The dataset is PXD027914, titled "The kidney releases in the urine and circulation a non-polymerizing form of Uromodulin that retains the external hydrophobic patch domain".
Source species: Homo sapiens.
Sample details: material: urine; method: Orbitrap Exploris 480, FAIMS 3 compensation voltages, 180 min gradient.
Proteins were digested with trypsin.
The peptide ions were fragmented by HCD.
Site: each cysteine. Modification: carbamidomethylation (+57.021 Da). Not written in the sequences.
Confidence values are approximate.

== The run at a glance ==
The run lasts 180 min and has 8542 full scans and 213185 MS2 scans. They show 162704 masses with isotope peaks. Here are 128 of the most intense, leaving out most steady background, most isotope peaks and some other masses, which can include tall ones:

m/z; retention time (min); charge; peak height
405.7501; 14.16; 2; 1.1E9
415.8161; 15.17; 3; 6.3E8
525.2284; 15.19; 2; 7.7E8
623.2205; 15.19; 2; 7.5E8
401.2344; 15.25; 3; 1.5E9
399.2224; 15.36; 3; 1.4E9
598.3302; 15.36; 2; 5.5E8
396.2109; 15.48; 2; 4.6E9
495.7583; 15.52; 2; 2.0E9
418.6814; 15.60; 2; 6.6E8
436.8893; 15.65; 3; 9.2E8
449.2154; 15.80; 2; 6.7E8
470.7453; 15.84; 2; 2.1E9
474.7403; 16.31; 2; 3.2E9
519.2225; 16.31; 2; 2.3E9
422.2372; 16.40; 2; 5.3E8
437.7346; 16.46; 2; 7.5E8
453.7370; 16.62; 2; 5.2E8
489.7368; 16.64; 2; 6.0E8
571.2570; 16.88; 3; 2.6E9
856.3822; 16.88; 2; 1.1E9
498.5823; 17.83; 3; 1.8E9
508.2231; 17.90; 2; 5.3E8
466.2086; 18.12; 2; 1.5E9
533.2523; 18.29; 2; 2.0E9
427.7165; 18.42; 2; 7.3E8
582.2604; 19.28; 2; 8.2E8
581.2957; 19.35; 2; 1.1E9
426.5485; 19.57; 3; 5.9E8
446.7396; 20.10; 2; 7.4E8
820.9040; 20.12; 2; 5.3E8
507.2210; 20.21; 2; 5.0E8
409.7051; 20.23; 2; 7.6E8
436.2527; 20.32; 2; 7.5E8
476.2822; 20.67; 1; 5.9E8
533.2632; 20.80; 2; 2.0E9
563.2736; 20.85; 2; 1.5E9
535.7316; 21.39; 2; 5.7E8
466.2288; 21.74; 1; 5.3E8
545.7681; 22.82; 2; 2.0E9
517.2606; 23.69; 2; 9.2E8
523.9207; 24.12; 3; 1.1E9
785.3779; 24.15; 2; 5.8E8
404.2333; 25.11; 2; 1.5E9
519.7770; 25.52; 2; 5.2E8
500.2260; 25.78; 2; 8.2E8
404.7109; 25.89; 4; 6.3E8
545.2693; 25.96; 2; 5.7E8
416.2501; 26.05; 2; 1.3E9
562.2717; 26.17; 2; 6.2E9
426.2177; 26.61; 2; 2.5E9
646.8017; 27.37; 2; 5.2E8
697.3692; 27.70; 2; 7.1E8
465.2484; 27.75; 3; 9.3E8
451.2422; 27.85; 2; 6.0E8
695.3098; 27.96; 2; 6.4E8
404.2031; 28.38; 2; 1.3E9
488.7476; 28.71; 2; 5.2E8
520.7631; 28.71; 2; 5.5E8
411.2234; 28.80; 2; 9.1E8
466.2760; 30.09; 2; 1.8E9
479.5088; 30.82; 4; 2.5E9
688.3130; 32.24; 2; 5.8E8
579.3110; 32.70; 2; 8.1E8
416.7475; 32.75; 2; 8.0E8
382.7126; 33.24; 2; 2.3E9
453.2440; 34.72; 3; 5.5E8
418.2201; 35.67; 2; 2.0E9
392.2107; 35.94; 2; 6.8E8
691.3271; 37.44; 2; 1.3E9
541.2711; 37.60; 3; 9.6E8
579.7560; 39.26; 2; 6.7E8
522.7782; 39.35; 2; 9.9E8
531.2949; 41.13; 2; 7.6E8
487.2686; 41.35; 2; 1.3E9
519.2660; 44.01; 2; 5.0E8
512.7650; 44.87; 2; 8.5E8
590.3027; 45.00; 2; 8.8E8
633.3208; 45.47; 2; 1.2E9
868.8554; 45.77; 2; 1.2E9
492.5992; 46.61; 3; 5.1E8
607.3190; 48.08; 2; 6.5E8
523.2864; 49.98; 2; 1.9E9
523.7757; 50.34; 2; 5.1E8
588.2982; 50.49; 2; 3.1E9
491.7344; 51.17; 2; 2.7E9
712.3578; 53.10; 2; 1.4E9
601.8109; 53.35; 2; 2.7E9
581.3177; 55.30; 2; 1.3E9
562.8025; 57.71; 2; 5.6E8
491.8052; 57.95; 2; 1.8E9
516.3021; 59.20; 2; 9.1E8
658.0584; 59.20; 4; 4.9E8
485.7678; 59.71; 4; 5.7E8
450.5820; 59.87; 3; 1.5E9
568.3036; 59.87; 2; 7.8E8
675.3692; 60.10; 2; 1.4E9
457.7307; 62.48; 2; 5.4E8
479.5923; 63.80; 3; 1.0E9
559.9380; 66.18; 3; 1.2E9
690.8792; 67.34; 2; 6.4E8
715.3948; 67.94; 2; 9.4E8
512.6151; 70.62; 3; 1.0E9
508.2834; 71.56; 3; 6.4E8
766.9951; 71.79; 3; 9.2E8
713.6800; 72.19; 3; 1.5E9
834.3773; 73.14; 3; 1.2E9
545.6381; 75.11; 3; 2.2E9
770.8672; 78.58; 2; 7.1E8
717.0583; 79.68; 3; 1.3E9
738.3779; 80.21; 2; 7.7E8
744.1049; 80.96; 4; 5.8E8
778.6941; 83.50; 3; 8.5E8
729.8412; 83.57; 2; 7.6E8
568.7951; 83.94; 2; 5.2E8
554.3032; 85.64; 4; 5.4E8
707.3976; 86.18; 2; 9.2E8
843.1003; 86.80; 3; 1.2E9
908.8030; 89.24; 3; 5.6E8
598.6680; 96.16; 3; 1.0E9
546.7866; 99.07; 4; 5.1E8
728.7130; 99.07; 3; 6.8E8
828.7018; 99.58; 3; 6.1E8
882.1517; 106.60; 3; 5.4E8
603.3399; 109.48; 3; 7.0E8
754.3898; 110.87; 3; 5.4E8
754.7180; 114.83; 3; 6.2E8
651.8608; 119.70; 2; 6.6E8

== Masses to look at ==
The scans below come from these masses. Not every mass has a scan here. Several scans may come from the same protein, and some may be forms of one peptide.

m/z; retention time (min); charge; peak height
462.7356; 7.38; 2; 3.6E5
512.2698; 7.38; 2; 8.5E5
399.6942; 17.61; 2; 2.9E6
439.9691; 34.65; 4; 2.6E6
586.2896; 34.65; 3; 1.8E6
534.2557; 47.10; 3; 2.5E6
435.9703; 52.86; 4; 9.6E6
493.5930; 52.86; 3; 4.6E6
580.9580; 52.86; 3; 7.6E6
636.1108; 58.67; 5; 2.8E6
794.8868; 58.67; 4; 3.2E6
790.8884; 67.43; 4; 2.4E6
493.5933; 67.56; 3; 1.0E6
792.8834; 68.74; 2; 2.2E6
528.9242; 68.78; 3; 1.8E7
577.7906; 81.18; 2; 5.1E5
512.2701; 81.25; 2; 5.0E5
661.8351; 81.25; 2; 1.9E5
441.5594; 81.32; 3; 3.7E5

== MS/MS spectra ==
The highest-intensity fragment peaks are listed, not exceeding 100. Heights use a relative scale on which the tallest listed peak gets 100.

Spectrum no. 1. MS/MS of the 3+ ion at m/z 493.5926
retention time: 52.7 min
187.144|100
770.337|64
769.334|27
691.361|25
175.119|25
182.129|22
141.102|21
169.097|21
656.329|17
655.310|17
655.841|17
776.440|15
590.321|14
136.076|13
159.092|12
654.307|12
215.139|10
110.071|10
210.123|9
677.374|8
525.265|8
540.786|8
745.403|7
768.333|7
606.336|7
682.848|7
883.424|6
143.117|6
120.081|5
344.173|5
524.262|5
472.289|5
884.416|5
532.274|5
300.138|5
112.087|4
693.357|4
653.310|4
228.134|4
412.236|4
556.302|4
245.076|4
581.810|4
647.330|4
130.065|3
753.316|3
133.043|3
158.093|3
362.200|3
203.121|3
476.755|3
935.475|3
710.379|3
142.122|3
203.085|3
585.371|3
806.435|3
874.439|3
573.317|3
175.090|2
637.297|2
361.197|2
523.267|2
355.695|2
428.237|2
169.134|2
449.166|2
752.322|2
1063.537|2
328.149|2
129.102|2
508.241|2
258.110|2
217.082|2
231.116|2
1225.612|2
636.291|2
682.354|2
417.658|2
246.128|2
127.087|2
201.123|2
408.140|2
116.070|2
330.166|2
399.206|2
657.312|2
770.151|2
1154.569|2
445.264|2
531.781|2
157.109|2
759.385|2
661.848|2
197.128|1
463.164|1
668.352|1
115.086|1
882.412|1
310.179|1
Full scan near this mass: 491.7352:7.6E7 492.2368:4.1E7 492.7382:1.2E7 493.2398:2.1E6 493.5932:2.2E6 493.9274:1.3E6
First choice: PAMVQELHQGGRR
Assignment confidence: 99%
Interpreted peaks: y1 (175.119) | y4 (445.264) | y5 (573.317) | y6 (710.379) | y6²⁺ (355.695) | y7²⁺ (412.236) | y8²⁺ (476.755) | y9²⁺ (540.786) | y10²⁺ (590.321) | y11²⁺ (655.841) | y12²⁺ (691.361) | b2 (169.097) | b3 (300.138) | b4 (399.206) | y1-H2O (157.109) | y1-NH3 (158.093) | y4-NH3 (428.237) | y6-NH3 (693.357) | y7-NH3 (806.435) | y8-NH3 (935.475) | y9-NH3 (1063.537) | y9-H2O²⁺ (531.781) | y9-NH3²⁺ (532.274) | y10-NH3²⁺ (581.810) | y11-NH3²⁺ (647.330) | y12-H2O²⁺ (682.354) | y12-NH3²⁺ (682.848) | a2 (141.102) | imm. H (110.071) | imm. R-NH3 (112.087)

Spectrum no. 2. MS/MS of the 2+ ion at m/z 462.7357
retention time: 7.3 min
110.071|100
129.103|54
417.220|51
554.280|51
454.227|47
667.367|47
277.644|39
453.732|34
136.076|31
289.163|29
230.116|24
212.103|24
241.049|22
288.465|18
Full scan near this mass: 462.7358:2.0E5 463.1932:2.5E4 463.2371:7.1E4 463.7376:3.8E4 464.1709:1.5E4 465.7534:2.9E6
First choice: QELHQGGR
Assignment confidence: 99%
Interpreted peaks: y3 (289.163) | y4 (417.220) | y5 (554.280) | y5²⁺ (277.644) | y6 (667.367) | a2 (230.116) | p-H2O²⁺ (453.732) | p-NH3²⁺ (454.227) | imm. H (110.071)

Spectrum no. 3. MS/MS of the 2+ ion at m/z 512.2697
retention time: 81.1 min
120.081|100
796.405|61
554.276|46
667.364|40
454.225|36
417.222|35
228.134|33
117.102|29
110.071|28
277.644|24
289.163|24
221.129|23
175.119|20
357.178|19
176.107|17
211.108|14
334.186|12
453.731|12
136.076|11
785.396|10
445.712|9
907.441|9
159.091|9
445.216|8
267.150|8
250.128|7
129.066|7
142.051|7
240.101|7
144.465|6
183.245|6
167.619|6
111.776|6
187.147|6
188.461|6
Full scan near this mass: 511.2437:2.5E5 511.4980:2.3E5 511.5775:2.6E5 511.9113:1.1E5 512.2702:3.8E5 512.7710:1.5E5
Compared with scan 2, the neutral mass is about 99.07 Da heavier. The peaks in common include that scan's y3, y4, y5, y5²⁺ and y6.
First choice: VQELHQGGR
Assignment confidence: 99%
Interpreted peaks: y1 (175.119) | y3 (289.163) | y4 (417.222) | y5 (554.276) | y5²⁺ (277.644) | y6 (667.364) | y6²⁺ (334.186) | y7 (796.405) | b2 (228.134) | b3 (357.178) | y8-NH3 (907.441) | y8-H2O²⁺ (453.731) | y8-NH3²⁺ (454.225) | b2-NH3 (211.108) | imm. H (110.071)

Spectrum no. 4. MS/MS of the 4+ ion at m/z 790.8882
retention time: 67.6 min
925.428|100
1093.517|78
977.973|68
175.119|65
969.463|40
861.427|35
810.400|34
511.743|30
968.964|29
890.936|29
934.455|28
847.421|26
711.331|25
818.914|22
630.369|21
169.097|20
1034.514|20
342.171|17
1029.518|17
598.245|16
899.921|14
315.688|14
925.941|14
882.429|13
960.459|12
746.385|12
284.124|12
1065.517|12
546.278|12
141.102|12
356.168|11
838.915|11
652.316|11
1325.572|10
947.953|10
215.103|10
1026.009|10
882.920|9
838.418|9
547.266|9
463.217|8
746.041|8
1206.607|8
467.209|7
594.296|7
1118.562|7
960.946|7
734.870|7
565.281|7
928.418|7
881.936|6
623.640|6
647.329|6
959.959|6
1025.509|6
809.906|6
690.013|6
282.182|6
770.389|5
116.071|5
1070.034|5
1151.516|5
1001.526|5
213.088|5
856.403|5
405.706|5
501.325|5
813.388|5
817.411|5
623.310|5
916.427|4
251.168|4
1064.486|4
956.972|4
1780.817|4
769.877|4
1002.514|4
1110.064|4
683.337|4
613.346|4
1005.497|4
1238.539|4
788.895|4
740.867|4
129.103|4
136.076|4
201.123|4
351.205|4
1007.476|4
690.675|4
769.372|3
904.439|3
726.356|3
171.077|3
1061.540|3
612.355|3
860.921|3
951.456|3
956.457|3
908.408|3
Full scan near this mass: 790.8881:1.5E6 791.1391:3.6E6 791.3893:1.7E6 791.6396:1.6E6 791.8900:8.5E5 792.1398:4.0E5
First choice: RYM(ox)MIVDPAISSSGPAGSYRPYDEGLRR
Assignment confidence: 90%
Lower-ranked matches: RYMM(ox)IVDPAISSSGPAGSYRPYDEGLRR (10%)
Interpreted peaks for the first candidate: y1 (175.119) | y4 (501.325) | y4²⁺ (251.168) | y5 (630.369) | y5²⁺ (315.688) | y12²⁺ (734.870) | y13²⁺ (770.389) | y14²⁺ (818.914) | y14³⁺ (546.278) | y15²⁺ (847.421) | y15³⁺ (565.281) | y16²⁺ (890.936) | y16³⁺ (594.296) | y17²⁺ (934.455) | y17³⁺ (623.310) | y18²⁺ (977.973) | y18³⁺ (652.316) | y19²⁺ (1034.514) | y19³⁺ (690.013) | y20²⁺ (1070.034) | y21²⁺ (1118.562) | y21³⁺ (746.041) | y23³⁺ (817.411) | b3 (467.209) | b4 (598.245) | b5 (711.331) | b5²⁺ (356.168) | b6 (810.400) | b6²⁺ (405.706) | b7 (925.428) | b7²⁺ (463.217) | b8²⁺ (511.743) | b9 (1093.517) | b9²⁺ (547.266) | b10 (1206.607) | b11²⁺ (647.329) | y5-H2O (612.355) | y5-NH3 (613.346) | y12-NH3²⁺ (726.356) | y14-H2O²⁺ (809.906) | y15-H2O²⁺ (838.418) | y15-NH3²⁺ (838.915) | y16-H2O²⁺ (881.936) | y16-NH3²⁺ (882.429) | y17-NH3²⁺ (925.941) | y18-H2O²⁺ (968.964) | y18-NH3²⁺ (969.463) | y19-H2O²⁺ (1025.509) | y19-NH3²⁺ (1026.009) | b7-CH4SO (861.427) | b7-NH3 (908.408) | b9-CH4SO (1029.518) | a5 (683.337) | a9 (1065.517) | internal PA-CO (141.102) | internal PA (169.097) | internal IS (201.123) | internal DP (213.088) | internal VD (215.103) | internal PAI (282.182) | internal DPA (284.124) | imm. Y (136.076) | y17³⁺ isotope (623.640)

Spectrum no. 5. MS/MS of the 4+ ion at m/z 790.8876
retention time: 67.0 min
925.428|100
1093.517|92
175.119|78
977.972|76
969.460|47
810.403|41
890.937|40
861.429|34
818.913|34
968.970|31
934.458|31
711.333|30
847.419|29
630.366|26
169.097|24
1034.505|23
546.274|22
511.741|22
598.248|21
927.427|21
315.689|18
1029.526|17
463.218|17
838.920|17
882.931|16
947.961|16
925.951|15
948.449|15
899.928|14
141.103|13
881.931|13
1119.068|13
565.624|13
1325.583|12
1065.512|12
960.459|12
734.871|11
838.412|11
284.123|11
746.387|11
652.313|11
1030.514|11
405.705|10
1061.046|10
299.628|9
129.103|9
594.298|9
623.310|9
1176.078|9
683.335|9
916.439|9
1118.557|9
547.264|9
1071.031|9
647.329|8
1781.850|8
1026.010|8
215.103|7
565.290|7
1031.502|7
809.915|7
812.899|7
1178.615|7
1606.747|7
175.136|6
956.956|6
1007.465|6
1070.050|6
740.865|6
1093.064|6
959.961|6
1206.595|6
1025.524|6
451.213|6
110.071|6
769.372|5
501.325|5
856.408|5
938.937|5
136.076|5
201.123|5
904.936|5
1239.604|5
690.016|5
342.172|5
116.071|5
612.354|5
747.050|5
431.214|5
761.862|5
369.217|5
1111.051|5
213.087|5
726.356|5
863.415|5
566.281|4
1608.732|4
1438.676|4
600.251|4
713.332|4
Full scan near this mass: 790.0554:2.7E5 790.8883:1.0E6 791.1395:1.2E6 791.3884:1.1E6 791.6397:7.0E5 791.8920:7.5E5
Same precursor as scan 4. A modification may sit on another residue here, which would move the fragments between the two sites. Recurring here: scan 4's y17²⁺, y17³⁺, y18²⁺, y18³⁺, y19²⁺, y19³⁺, y20²⁺ and y21²⁺.
First choice: RYMM(ox)IVDPAISSSGPAGSYRPYDEGLRR
Assignment confidence: 90%
Lower-ranked matches: RYM(ox)MIVDPAISSSGPAGSYRPYDEGLRR (10%)
Interpreted peaks for the first candidate: y1 (175.119) | y4 (501.325) | y5 (630.366) | y5²⁺ (315.689) | y12²⁺ (734.871) | y14²⁺ (818.913) | y14³⁺ (546.274) | y15²⁺ (847.419) | y15³⁺ (565.290) | y16²⁺ (890.937) | y16³⁺ (594.298) | y17²⁺ (934.458) | y17³⁺ (623.310) | y18²⁺ (977.972) | y18³⁺ (652.313) | y19²⁺ (1034.505) | y19³⁺ (690.016) | y20²⁺ (1070.050) | y21²⁺ (1118.557) | y22²⁺ (1176.078) | b3 (451.213) | b4 (598.248) | b4²⁺ (299.628) | b5 (711.333) | b6 (810.403) | b6²⁺ (405.705) | b7 (925.428) | b7²⁺ (463.218) | b8²⁺ (511.741) | b9 (1093.517) | b9²⁺ (547.264) | b10 (1206.595) | b11²⁺ (647.329) | y5-H2O (612.354) | y12-NH3²⁺ (726.356) | y13-NH3²⁺ (761.862) | y14-H2O²⁺ (809.915) | y15-H2O²⁺ (838.412) | y15-NH3²⁺ (838.920) | y16-H2O²⁺ (881.931) | y17-NH3²⁺ (925.951) | y18-H2O²⁺ (968.970) | y18-NH3²⁺ (969.460) | y19-H2O²⁺ (1025.524) | y19-NH3²⁺ (1026.010) | y20-H2O²⁺ (1061.046) | b7-CH4SO (861.429) | b9-CH4SO (1029.526) | a5 (683.335) | a10 (1178.615) | internal PA-CO (141.103) | internal PA (169.097) | internal IS (201.123) | internal DP (213.087) | internal VD (215.103) | internal DPA (284.123) | imm. Y (136.076) | y15³⁺ isotope (565.624) | y21²⁺ isotope (1119.068)

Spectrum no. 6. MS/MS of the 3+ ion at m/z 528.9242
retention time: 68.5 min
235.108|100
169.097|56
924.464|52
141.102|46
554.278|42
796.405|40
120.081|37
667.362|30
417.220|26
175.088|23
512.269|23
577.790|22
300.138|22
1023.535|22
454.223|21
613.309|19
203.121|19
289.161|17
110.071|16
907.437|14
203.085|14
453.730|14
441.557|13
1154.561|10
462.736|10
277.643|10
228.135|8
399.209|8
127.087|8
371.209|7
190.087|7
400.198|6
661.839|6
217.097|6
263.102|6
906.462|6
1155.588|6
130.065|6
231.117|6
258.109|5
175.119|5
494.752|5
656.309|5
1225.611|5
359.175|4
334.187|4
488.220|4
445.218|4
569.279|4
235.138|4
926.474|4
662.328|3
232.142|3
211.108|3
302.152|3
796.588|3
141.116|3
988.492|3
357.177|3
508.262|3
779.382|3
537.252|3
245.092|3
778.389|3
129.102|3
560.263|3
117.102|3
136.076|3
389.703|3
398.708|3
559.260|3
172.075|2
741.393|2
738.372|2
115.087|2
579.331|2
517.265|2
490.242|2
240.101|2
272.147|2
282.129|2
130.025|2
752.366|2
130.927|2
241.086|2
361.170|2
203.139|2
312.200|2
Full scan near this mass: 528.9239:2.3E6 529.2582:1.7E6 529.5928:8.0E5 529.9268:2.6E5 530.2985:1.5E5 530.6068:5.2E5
Against scan 3, this peptide measures about 561.23 Da heavier. Shared peaks include scan 3's y1, y3, y4, y5, y5²⁺, y6, y6²⁺ and y7.
First choice: DFPAMVQELHQGGR
Assignment confidence: 99%
Interpreted peaks: y1 (175.119) | y2 (232.142) | y3 (289.161) | y4 (417.220) | y5 (554.278) | y5²⁺ (277.643) | y6 (667.362) | y6²⁺ (334.187) | y7 (796.405) | y7²⁺ (398.708) | y8 (924.464) | y8²⁺ (462.736) | y9 (1023.535) | y9²⁺ (512.269) | y10²⁺ (577.790) | y11 (1225.611) | y11²⁺ (613.309) | y12²⁺ (661.839) | y12³⁺ (441.557) | b2 (263.102) | y4-H2O (399.209) | y4-NH3 (400.198) | y5-NH3 (537.252) | y7-H2O (778.389) | y7-NH3 (779.382) | y7-H2O²⁺ (389.703) | y8-H2O (906.462) | y8-NH3 (907.437) | y8-H2O²⁺ (453.730) | y8-NH3²⁺ (454.223) | y10-NH3²⁺ (569.279) | b2-H2O (245.092) | a2 (235.108) | internal PA-CO (141.102) | internal PA (169.097) | internal AM-CO (175.088) | internal AM (203.085) | internal MV-CO (203.121) | internal VQ (228.135) | internal MV (231.117) | internal QE (258.109) | internal PAM (300.138) | internal AMV (302.152) | internal VQE (357.177) | internal MVQ (359.175) | internal MVQE (488.220) | internal PAMVQE (656.309) | imm. H (110.071) | imm. F (120.081)

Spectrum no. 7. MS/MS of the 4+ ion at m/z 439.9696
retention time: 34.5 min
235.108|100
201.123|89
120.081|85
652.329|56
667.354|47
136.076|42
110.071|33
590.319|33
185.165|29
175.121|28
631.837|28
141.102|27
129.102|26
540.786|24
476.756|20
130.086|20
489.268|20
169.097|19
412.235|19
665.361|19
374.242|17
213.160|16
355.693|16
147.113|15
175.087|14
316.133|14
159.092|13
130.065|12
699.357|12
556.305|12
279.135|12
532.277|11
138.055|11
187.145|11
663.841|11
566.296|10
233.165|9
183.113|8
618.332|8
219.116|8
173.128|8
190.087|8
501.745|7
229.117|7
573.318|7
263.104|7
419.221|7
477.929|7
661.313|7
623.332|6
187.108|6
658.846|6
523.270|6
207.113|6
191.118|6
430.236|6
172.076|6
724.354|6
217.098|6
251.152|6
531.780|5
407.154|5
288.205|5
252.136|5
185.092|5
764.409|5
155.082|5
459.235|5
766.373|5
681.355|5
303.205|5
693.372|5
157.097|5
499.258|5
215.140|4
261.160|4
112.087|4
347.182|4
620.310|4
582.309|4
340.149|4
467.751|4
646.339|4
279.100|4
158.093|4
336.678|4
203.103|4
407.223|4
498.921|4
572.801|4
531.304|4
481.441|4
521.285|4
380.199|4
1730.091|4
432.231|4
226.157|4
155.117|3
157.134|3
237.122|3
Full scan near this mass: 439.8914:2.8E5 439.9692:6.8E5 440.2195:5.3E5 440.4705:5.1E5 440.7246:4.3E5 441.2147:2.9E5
Compared with scan 6, this peptide measures about 172.10 Da heavier. Recurring here: scan 6's b2 and y1. Moved by the same mass, divided by the ion's charge: scan 6's y10²⁺ to 663.841 (y11²⁺ here), y11²⁺ to 699.357 (y12²⁺ here), y12³⁺ to 498.921 (y13³⁺ here).
First choice: DFPAM(ox)VQELHQGGRR
Assignment confidence: 99%
Interpreted peaks: y1 (175.121) | y3³⁺ (130.086) | y5 (573.318) | y6²⁺ (355.693) | y7²⁺ (412.235) | y8²⁺ (476.756) | y9²⁺ (540.786) | y10²⁺ (590.319) | y11²⁺ (663.841) | y12²⁺ (699.357) | y13³⁺ (498.921) | b2 (263.104) | y1-NH3 (158.093) | y5-NH3 (556.305) | y6-NH3²⁺ (347.182) | y8-H2O²⁺ (467.751) | y9-H2O²⁺ (531.780) | y9-NH3²⁺ (532.277) | y11-CH4SO²⁺ (631.837) | y12-CH4SO²⁺ (667.354) | a2 (235.108) | internal PAM(ox) (316.133) | imm. H (110.071) | imm. R-NH3 (112.087) | imm. F (120.081) | y13³⁺ isotope (499.258)

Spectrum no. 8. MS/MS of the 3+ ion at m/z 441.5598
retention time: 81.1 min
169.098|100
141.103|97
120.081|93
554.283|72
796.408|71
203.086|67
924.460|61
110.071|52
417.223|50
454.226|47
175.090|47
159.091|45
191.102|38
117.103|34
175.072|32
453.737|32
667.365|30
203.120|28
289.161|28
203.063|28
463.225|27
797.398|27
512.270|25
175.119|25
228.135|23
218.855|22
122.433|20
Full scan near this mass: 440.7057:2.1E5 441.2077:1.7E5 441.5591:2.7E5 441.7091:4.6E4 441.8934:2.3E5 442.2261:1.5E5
Relative to scan 1, this peptide measures about 156.10 Da lighter. Recurring here: that scan's b2 and y1. Shifted by that mass, divided by the ion's charge: that scan's y4 to 289.161 (y3 here), y5 to 417.223 (y4 here), y6 to 554.283 (y5 here), y10²⁺ to 512.270 (y9²⁺ here).
First choice: PAMVQELHQGGR
Assignment confidence: 99%
Interpreted peaks: y1 (175.119) | y3 (289.161) | y4 (417.223) | y5 (554.283) | y6 (667.365) | y7 (796.408) | y8 (924.460) | y9²⁺ (512.270) | b2 (169.098) | b8²⁺ (453.737) | y8-NH3²⁺ (454.226) | a2 (141.103) | internal AM-CO (175.090) | internal AM (203.086) | internal VQ (228.135) | imm. H (110.071)

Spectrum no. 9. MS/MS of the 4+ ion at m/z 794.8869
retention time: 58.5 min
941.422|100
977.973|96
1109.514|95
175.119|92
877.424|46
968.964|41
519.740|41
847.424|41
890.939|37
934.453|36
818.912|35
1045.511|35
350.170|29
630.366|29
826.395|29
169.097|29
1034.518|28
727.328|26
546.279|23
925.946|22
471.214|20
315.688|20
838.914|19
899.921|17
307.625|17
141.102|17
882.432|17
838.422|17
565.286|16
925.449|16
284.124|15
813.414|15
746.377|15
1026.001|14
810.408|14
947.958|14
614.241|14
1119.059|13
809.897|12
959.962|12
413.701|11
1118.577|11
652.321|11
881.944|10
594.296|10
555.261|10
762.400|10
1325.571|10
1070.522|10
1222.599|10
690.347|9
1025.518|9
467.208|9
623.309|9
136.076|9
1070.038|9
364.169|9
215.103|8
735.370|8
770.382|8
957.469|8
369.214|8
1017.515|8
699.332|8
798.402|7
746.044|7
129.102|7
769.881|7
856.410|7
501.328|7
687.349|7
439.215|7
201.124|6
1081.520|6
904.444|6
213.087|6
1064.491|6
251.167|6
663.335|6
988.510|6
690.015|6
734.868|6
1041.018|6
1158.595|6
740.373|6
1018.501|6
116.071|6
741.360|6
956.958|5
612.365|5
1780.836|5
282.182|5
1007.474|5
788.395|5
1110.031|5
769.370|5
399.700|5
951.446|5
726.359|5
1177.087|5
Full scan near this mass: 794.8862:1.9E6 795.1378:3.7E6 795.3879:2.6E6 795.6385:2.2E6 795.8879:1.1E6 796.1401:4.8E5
Against scan 4, this peptide measures about 15.99 Da heavier. The peaks in common include scan 4's y17²⁺, y17³⁺, y18²⁺, y18³⁺, y19²⁺, y19³⁺, y20²⁺ and y21³⁺. Shifted by that mass, divided by the ion's charge: scan 4's b4 to 614.241, b5 to 727.328, b5²⁺ to 364.169, b6 to 826.395, b6²⁺ to 413.701.
First choice: RYM(ox)M(ox)IVDPAISSSGPAGSYRPYDEGLRR
Assignment confidence: 99%
Interpreted peaks: y1 (175.119) | y4 (501.328) | y4²⁺ (251.167) | y5 (630.366) | y5²⁺ (315.688) | y12²⁺ (734.868) | y13²⁺ (770.382) | y14²⁺ (818.912) | y14³⁺ (546.279) | y15²⁺ (847.424) | y15³⁺ (565.286) | y16²⁺ (890.939) | y16³⁺ (594.296) | y17²⁺ (934.453) | y17³⁺ (623.309) | y18²⁺ (977.973) | y18³⁺ (652.321) | y19²⁺ (1034.518) | y19³⁺ (690.015) | y20²⁺ (1070.038) | y21³⁺ (746.044) | y27³⁺ (1007.474) | b3 (467.208) | b4 (614.241) | b4²⁺ (307.625) | b5 (727.328) | b5²⁺ (364.169) | b6 (826.395) | b6²⁺ (413.701) | b7 (941.422) | b7²⁺ (471.214) | b8²⁺ (519.740) | b9 (1109.514) | b9²⁺ (555.261) | b10 (1222.599) | y5-H2O (612.365) | y12-NH3²⁺ (726.359) | y14-H2O²⁺ (809.897) | y14-NH3²⁺ (810.408) | y15-H2O²⁺ (838.422) | y15-NH3²⁺ (838.914) | y16-H2O²⁺ (881.944) | y16-NH3²⁺ (882.432) | y17-H2O²⁺ (925.449) | y17-NH3²⁺ (925.946) | y18-H2O²⁺ (968.964) | y19-H2O²⁺ (1025.518) | y19-NH3²⁺ (1026.001) | y21-NH3²⁺ (1110.031) | b6-CH4SO (762.400) | b7-CH4SO (877.424) | b9-CH4SO (1045.511) | b10-CH4SO (1158.595) | a3 (439.215) | a5 (699.332) | a6 (798.402) | a9 (1081.520) | internal PA-CO (141.102) | internal PA (169.097) | internal IS (201.124) | internal DP (213.087) | internal VD (215.103) | internal PAI (282.182) | internal DPA (284.124) | internal PAIS (369.214) | imm. Y (136.076) | y19³⁺ isotope (690.347) | y12²⁺ isotope (735.370) | y21³⁺ isotope (746.377)

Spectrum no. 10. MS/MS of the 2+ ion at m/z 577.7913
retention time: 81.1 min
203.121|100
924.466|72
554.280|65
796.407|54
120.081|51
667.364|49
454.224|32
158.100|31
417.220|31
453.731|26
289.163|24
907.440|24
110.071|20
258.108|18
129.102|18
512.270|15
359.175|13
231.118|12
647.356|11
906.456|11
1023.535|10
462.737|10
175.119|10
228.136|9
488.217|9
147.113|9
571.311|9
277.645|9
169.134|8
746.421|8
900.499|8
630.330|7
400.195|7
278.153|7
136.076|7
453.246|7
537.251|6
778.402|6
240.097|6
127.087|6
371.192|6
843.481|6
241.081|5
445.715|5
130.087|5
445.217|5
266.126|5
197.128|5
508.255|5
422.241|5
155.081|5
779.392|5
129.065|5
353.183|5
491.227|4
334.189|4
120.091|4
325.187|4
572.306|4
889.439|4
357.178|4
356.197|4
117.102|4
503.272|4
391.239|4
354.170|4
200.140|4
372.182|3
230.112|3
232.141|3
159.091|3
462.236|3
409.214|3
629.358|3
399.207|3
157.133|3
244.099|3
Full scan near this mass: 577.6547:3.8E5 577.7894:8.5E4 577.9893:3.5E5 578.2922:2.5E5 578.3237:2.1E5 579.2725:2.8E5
Relative to scan 3, this peptide measures about 131.04 Da heavier. Recurring here: that scan's y1, y3, y4, y5, y5²⁺, y6, y6²⁺ and y7. Shifted by that mass: that scan's b2 to 359.175 (b3 here), b3 to 488.217 (b4 here).
First choice: MVQELHQGGR
Assignment confidence: 99%
Interpreted peaks: y1 (175.119) | y2 (232.141) | y3 (289.163) | y4 (417.220) | y5 (554.280) | y5²⁺ (277.645) | y6 (667.364) | y6²⁺ (334.189) | y7 (796.407) | y8 (924.466) | y8²⁺ (462.737) | y9 (1023.535) | y9²⁺ (512.270) | b2 (231.118) | b3 (359.175) | b4 (488.217) | y4-NH3 (400.195) | y5-NH3 (537.251) | y7-H2O (778.402) | y8-H2O (906.456) | y8-NH3 (907.440) | y8-H2O²⁺ (453.731) | y8-NH3²⁺ (454.224) | a2 (203.121) | internal VQ-CO (200.140) | internal VQ (228.136) | internal QE-CO (230.112) | internal QE-H2O (240.097) | internal QE (258.108) | internal HQ (266.126) | internal QEL-H2O (353.183) | internal VQE (357.178) | internal QEL (371.192) | internal QELH (508.255) | imm. H (110.071)

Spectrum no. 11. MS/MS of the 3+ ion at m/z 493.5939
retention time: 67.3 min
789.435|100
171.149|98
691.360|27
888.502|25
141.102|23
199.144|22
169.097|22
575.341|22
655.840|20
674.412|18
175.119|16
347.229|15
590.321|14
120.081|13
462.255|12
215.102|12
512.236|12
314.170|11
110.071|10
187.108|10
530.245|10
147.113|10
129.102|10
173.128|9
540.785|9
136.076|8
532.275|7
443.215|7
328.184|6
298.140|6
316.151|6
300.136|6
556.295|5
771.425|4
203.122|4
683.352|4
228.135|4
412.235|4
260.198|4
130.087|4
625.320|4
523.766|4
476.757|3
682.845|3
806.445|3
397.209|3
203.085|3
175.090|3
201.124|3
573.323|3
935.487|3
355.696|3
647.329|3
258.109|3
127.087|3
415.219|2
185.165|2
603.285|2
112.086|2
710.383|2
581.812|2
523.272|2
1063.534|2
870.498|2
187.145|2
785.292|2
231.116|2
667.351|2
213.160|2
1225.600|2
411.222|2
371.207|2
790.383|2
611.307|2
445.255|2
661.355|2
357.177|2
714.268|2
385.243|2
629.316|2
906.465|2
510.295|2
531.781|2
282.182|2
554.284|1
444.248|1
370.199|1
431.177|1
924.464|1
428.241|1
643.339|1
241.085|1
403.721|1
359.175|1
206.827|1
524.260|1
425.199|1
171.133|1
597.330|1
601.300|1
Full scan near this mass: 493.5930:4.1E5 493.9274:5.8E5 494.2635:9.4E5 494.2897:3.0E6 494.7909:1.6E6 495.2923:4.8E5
The same precursor as scan 1, but 15 min later. Shared peaks include that scan's y6, y6²⁺, y7²⁺, y8²⁺, y9²⁺, y10²⁺, y11²⁺ and y12²⁺.
First choice: PAMVQELHQGGRR
Assignment confidence: 99%
Interpreted peaks: y1 (175.119) | y5 (573.323) | y6 (710.383) | y6²⁺ (355.696) | y7²⁺ (412.235) | y8²⁺ (476.757) | y9²⁺ (540.785) | y10²⁺ (590.321) | y11²⁺ (655.840) | y12²⁺ (691.360) | b2 (169.097) | b3 (300.136) | y4-NH3 (428.241) | y5-NH3 (556.295) | y7-NH3 (806.445) | y7-NH3²⁺ (403.721) | y8-NH3 (935.487) | y9-NH3 (1063.534) | y9-H2O²⁺ (531.781) | y9-NH3²⁺ (532.275) | y10-NH3²⁺ (581.812) | y11-NH3²⁺ (647.329) | y12-NH3²⁺ (682.845) | a2 (141.102) | internal VQE (357.177) | internal MVQ (359.175) | imm. H (110.071) | imm. R-NH3 (112.086) | y12-NH3²⁺ isotope (683.352)

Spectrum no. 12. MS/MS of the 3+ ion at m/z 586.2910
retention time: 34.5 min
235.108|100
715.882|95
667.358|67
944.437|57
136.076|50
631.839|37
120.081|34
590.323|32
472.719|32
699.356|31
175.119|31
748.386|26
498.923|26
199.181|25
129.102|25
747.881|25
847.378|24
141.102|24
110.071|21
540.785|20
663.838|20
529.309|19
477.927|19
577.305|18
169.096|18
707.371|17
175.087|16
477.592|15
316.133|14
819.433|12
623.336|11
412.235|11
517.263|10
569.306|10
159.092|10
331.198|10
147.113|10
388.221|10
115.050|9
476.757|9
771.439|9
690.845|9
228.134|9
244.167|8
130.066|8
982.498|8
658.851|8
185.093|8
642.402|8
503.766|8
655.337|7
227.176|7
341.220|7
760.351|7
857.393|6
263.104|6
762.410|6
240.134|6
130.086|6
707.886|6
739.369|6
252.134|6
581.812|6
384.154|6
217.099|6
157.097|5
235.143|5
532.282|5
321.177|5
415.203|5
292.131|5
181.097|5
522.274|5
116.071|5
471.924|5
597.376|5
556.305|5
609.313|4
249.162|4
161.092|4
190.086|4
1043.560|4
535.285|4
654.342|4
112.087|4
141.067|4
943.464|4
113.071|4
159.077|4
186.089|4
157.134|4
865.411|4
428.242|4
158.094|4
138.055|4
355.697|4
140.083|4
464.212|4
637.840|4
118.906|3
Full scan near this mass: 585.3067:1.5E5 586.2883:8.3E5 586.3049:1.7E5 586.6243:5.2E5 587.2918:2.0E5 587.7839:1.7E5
The same neutral mass as scan 7, at another charge and at about the same time. The peaks in common include scan 7's y6²⁺, y7²⁺, y8²⁺, y9²⁺, y10²⁺, y11²⁺, y12²⁺ and y13³⁺.
First choice: DFPAM(ox)VQELHQGGRR
Assignment confidence: 99%
Interpreted peaks: y1 (175.119) | y6²⁺ (355.697) | y7²⁺ (412.235) | y8²⁺ (476.757) | y9²⁺ (540.785) | y10²⁺ (590.323) | y11²⁺ (663.838) | y12²⁺ (699.356) | y13²⁺ (747.881) | y13³⁺ (498.923) | b2 (263.104) | y1-NH3 (158.094) | y4-NH3 (428.242) | y10-NH3²⁺ (581.812) | y11-CH4SO²⁺ (631.839) | y12-CH4SO²⁺ (667.358) | y12-NH3²⁺ (690.845) | y13-CH4SO²⁺ (715.882) | y13-NH3²⁺ (739.369) | a2 (235.108) | internal PAM(ox) (316.133) | internal PAM(ox)V (415.203) | imm. H (110.071) | imm. R-NH3 (112.087) | imm. F (120.081) | y13²⁺ isotope (748.386)

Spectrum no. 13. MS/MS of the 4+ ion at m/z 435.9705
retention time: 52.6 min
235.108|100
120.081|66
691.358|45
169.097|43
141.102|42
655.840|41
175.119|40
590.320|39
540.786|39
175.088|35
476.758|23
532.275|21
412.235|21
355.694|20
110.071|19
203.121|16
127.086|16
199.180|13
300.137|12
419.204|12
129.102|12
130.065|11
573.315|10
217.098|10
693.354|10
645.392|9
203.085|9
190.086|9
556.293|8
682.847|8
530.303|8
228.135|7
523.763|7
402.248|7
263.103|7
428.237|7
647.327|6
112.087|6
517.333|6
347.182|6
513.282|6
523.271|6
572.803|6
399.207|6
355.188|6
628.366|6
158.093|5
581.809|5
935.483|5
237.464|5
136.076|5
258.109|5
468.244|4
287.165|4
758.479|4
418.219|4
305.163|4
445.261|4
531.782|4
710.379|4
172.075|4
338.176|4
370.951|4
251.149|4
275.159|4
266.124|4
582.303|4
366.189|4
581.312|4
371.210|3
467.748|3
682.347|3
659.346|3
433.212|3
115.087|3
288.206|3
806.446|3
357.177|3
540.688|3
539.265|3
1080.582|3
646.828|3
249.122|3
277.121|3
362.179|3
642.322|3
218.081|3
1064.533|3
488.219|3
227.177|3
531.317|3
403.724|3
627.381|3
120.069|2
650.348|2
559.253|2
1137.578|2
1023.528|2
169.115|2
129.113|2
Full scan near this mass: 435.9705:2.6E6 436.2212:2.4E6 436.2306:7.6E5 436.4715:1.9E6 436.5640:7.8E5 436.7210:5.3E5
Relative to scan 7, this peptide measures about 16.00 Da lighter. The peaks in common include that scan's b2, y1, y6²⁺, y7²⁺, y8²⁺, y9²⁺ and y10²⁺. Moved by the same mass, divided by the ion's charge: scan 7's y11²⁺ to 655.840, y12²⁺ to 691.358.
First choice: DFPAMVQELHQGGRR
Assignment confidence: 99%
Interpreted peaks: y1 (175.119) | y4 (445.261) | y5²⁺ (287.165) | y6 (710.379) | y6²⁺ (355.694) | y6³⁺ (237.464) | y7²⁺ (412.235) | y7³⁺ (275.159) | y8²⁺ (476.758) | y9²⁺ (540.786) | y10²⁺ (590.320) | y11²⁺ (655.840) | y12²⁺ (691.358) | b2 (263.103) | y1-NH3 (158.093) | y4-NH3 (428.237) | y5-NH3 (556.293) | y6-NH3 (693.354) | y6-NH3²⁺ (347.182) | y7-NH3²⁺ (403.724) | y8-NH3 (935.483) | y8-H2O²⁺ (467.748) | y8-NH3²⁺ (468.244) | y9-H2O²⁺ (531.782) | y9-NH3²⁺ (532.275) | y10-H2O²⁺ (581.312) | y10-NH3²⁺ (581.809) | y11-NH3²⁺ (647.327) | y12-H2O²⁺ (682.347) | y12-NH3²⁺ (682.847) | a2 (235.108) | internal PA-CO (141.102) | internal PA (169.097) | internal AM-CO (175.088) | internal AM (203.085) | internal VQ (228.135) | internal LH (251.149) | internal QE (258.109) | internal HQ (266.124) | internal PAM (300.137) | internal VQE (357.177) | internal PAMV (399.207) | internal MVQE (488.219) | imm. H (110.071) | imm. R-NH3 (112.087) | imm. F (120.081) | imm. R (129.113)

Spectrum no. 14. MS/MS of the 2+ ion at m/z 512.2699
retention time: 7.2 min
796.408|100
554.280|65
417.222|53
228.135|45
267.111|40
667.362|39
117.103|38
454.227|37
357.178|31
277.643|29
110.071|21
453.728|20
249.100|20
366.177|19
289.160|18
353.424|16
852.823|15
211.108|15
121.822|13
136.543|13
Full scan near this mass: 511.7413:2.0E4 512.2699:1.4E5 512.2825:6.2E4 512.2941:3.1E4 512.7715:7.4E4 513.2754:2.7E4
The same precursor as scan 3, but 74 min earlier. Recurring here: scan 3's b2, b3, y3, y4, y5, y5²⁺, y6 and y7.
First choice: VQELHQGGR
Assignment confidence: 99%
Interpreted peaks: y3 (289.160) | y4 (417.222) | y5 (554.280) | y5²⁺ (277.643) | y6 (667.362) | y7 (796.408) | b2 (228.135) | b3 (357.178) | y8-H2O²⁺ (453.728) | y8-NH3²⁺ (454.227) | b2-NH3 (211.108) | imm. H (110.071)

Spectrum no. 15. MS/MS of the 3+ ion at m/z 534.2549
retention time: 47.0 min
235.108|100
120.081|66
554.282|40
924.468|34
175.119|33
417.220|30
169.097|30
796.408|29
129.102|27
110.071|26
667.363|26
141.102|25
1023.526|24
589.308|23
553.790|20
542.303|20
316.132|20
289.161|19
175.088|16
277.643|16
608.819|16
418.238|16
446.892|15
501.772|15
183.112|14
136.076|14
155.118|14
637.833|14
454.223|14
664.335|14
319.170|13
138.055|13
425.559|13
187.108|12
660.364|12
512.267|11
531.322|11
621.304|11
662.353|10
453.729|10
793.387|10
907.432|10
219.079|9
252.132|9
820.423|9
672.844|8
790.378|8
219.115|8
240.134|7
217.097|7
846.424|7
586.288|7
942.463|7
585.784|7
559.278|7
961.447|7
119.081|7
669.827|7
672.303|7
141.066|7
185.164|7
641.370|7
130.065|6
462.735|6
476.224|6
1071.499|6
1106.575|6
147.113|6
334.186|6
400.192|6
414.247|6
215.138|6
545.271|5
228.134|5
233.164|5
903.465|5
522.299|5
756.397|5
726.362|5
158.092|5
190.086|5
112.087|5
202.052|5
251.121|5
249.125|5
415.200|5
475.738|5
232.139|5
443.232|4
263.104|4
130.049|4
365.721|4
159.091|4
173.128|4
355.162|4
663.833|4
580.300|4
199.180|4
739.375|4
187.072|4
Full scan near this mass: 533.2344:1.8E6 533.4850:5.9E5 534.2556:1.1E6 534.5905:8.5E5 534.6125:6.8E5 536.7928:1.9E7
Against scan 6, the neutral mass is about 15.99 Da heavier. Recurring here: scan 6's y5²⁺, y6, y6²⁺, y7, y8, y8²⁺, y9 and y9²⁺. Moved by the same mass, divided by the ion's charge: that scan's y10²⁺ to 585.784, y11²⁺ to 621.304, y12²⁺ to 669.827, y12³⁺ to 446.892.
First choice: DFPAM(ox)VQELHQGGR
Assignment confidence: 99%
Interpreted peaks: y1 (175.119) | y2 (232.139) | y3 (289.161) | y4 (417.220) | y5 (554.282) | y5²⁺ (277.643) | y6 (667.363) | y6²⁺ (334.186) | y7 (796.408) | y8 (924.468) | y8²⁺ (462.735) | y9 (1023.526) | y9²⁺ (512.267) | y10²⁺ (585.784) | y11²⁺ (621.304) | y12²⁺ (669.827) | y12³⁺ (446.892) | b2 (263.104) | y1-NH3 (158.092) | y4-NH3 (400.192) | y8-NH3 (907.432) | y8-H2O²⁺ (453.729) | y8-NH3²⁺ (454.223) | y10-CH4SO (1106.575) | y10-CH4SO²⁺ (553.790) | y11-CH4SO²⁺ (589.308) | y12-CH4SO²⁺ (637.833) | a2 (235.108) | internal PA-CO (141.102) | internal PA (169.097) | internal AM(ox) (219.079) | internal VQ (228.134) | internal PAM(ox) (316.132) | internal PAM(ox)V (415.200) | internal PAM(ox)VQE (672.303) | imm. H (110.071) | imm. R-NH3 (112.087) | imm. F (120.081) | y10²⁺ isotope (586.288)

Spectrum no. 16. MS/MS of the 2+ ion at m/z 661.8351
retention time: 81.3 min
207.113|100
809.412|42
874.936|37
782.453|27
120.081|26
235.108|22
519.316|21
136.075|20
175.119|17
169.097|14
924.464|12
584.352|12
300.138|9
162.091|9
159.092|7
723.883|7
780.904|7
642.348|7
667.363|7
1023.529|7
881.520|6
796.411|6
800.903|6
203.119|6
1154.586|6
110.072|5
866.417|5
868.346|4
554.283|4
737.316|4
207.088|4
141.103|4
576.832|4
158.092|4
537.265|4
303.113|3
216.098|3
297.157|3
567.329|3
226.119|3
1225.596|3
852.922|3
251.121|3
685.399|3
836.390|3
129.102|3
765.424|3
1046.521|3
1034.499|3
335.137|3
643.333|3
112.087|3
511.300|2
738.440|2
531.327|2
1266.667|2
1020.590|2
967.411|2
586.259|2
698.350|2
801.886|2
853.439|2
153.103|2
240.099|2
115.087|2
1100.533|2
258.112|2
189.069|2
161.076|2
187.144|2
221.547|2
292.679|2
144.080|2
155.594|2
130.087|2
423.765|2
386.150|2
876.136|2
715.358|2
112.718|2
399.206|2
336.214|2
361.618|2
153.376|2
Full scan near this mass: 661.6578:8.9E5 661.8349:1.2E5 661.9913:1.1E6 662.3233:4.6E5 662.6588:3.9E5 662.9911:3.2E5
The same neutral mass as scan 8, in a different charge state and at about the same time. Recurring here: scan 8's b2, y1, y5, y6, y7 and y8.
First choice: PAMVQELHQGGR
Assignment confidence: 99%
Interpreted peaks: y1 (175.119) | y5 (554.283) | y6 (667.363) | y7 (796.411) | y8 (924.464) | y9 (1023.529) | y10 (1154.586) | y11 (1225.596) | b2 (169.097) | b3 (300.138) | b4 (399.206) | b9 (1034.499) | y1-NH3 (158.092) | b10-H2O²⁺ (537.265) | a2 (141.103) | imm. H (110.072) | imm. R-NH3 (112.087)

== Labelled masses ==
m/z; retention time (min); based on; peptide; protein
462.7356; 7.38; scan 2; QELHQGGR; GAA
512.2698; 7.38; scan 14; VQELHQGGR; GAA
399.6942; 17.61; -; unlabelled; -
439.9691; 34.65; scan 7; DFPAM(ox)VQELHQGGRR; GAA
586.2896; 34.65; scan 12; DFPAM(ox)VQELHQGGRR; GAA
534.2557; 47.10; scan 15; DFPAM(ox)VQELHQGGR; GAA
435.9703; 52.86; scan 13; DFPAMVQELHQGGRR; GAA
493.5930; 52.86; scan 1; PAMVQELHQGGRR; GAA
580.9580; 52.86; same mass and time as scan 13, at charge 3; DFPAMVQELHQGGRR; GAA
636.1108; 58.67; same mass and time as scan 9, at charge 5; RYM(ox)M(ox)IVDPAISSSGPAGSYRPYDEGLRR; GAA
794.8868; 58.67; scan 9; RYM(ox)M(ox)IVDPAISSSGPAGSYRPYDEGLRR; GAA
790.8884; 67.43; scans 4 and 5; RYMM(ox)IVDPAISSSGPAGSYRPYDEGLRR (site uncertain); GAA
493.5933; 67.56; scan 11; PAMVQELHQGGRR; GAA
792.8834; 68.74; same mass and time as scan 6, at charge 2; DFPAMVQELHQGGR; GAA
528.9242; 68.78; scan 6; DFPAMVQELHQGGR; GAA
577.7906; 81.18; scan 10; MVQELHQGGR; GAA
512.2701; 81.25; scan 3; VQELHQGGR; GAA
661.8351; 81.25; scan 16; PAMVQELHQGGR; GAA
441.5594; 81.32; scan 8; PAMVQELHQGGR; GAA

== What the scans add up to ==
- Scans 1, 2, 3, 4, 5, 6, 7, 8, 9, 10, 11, 12, 13, 14, 15 and 16: 8 peptides of Lysosomal alpha-glucosidase (GAA, P10253). These scans cover residues 423-464 of its 952 residues.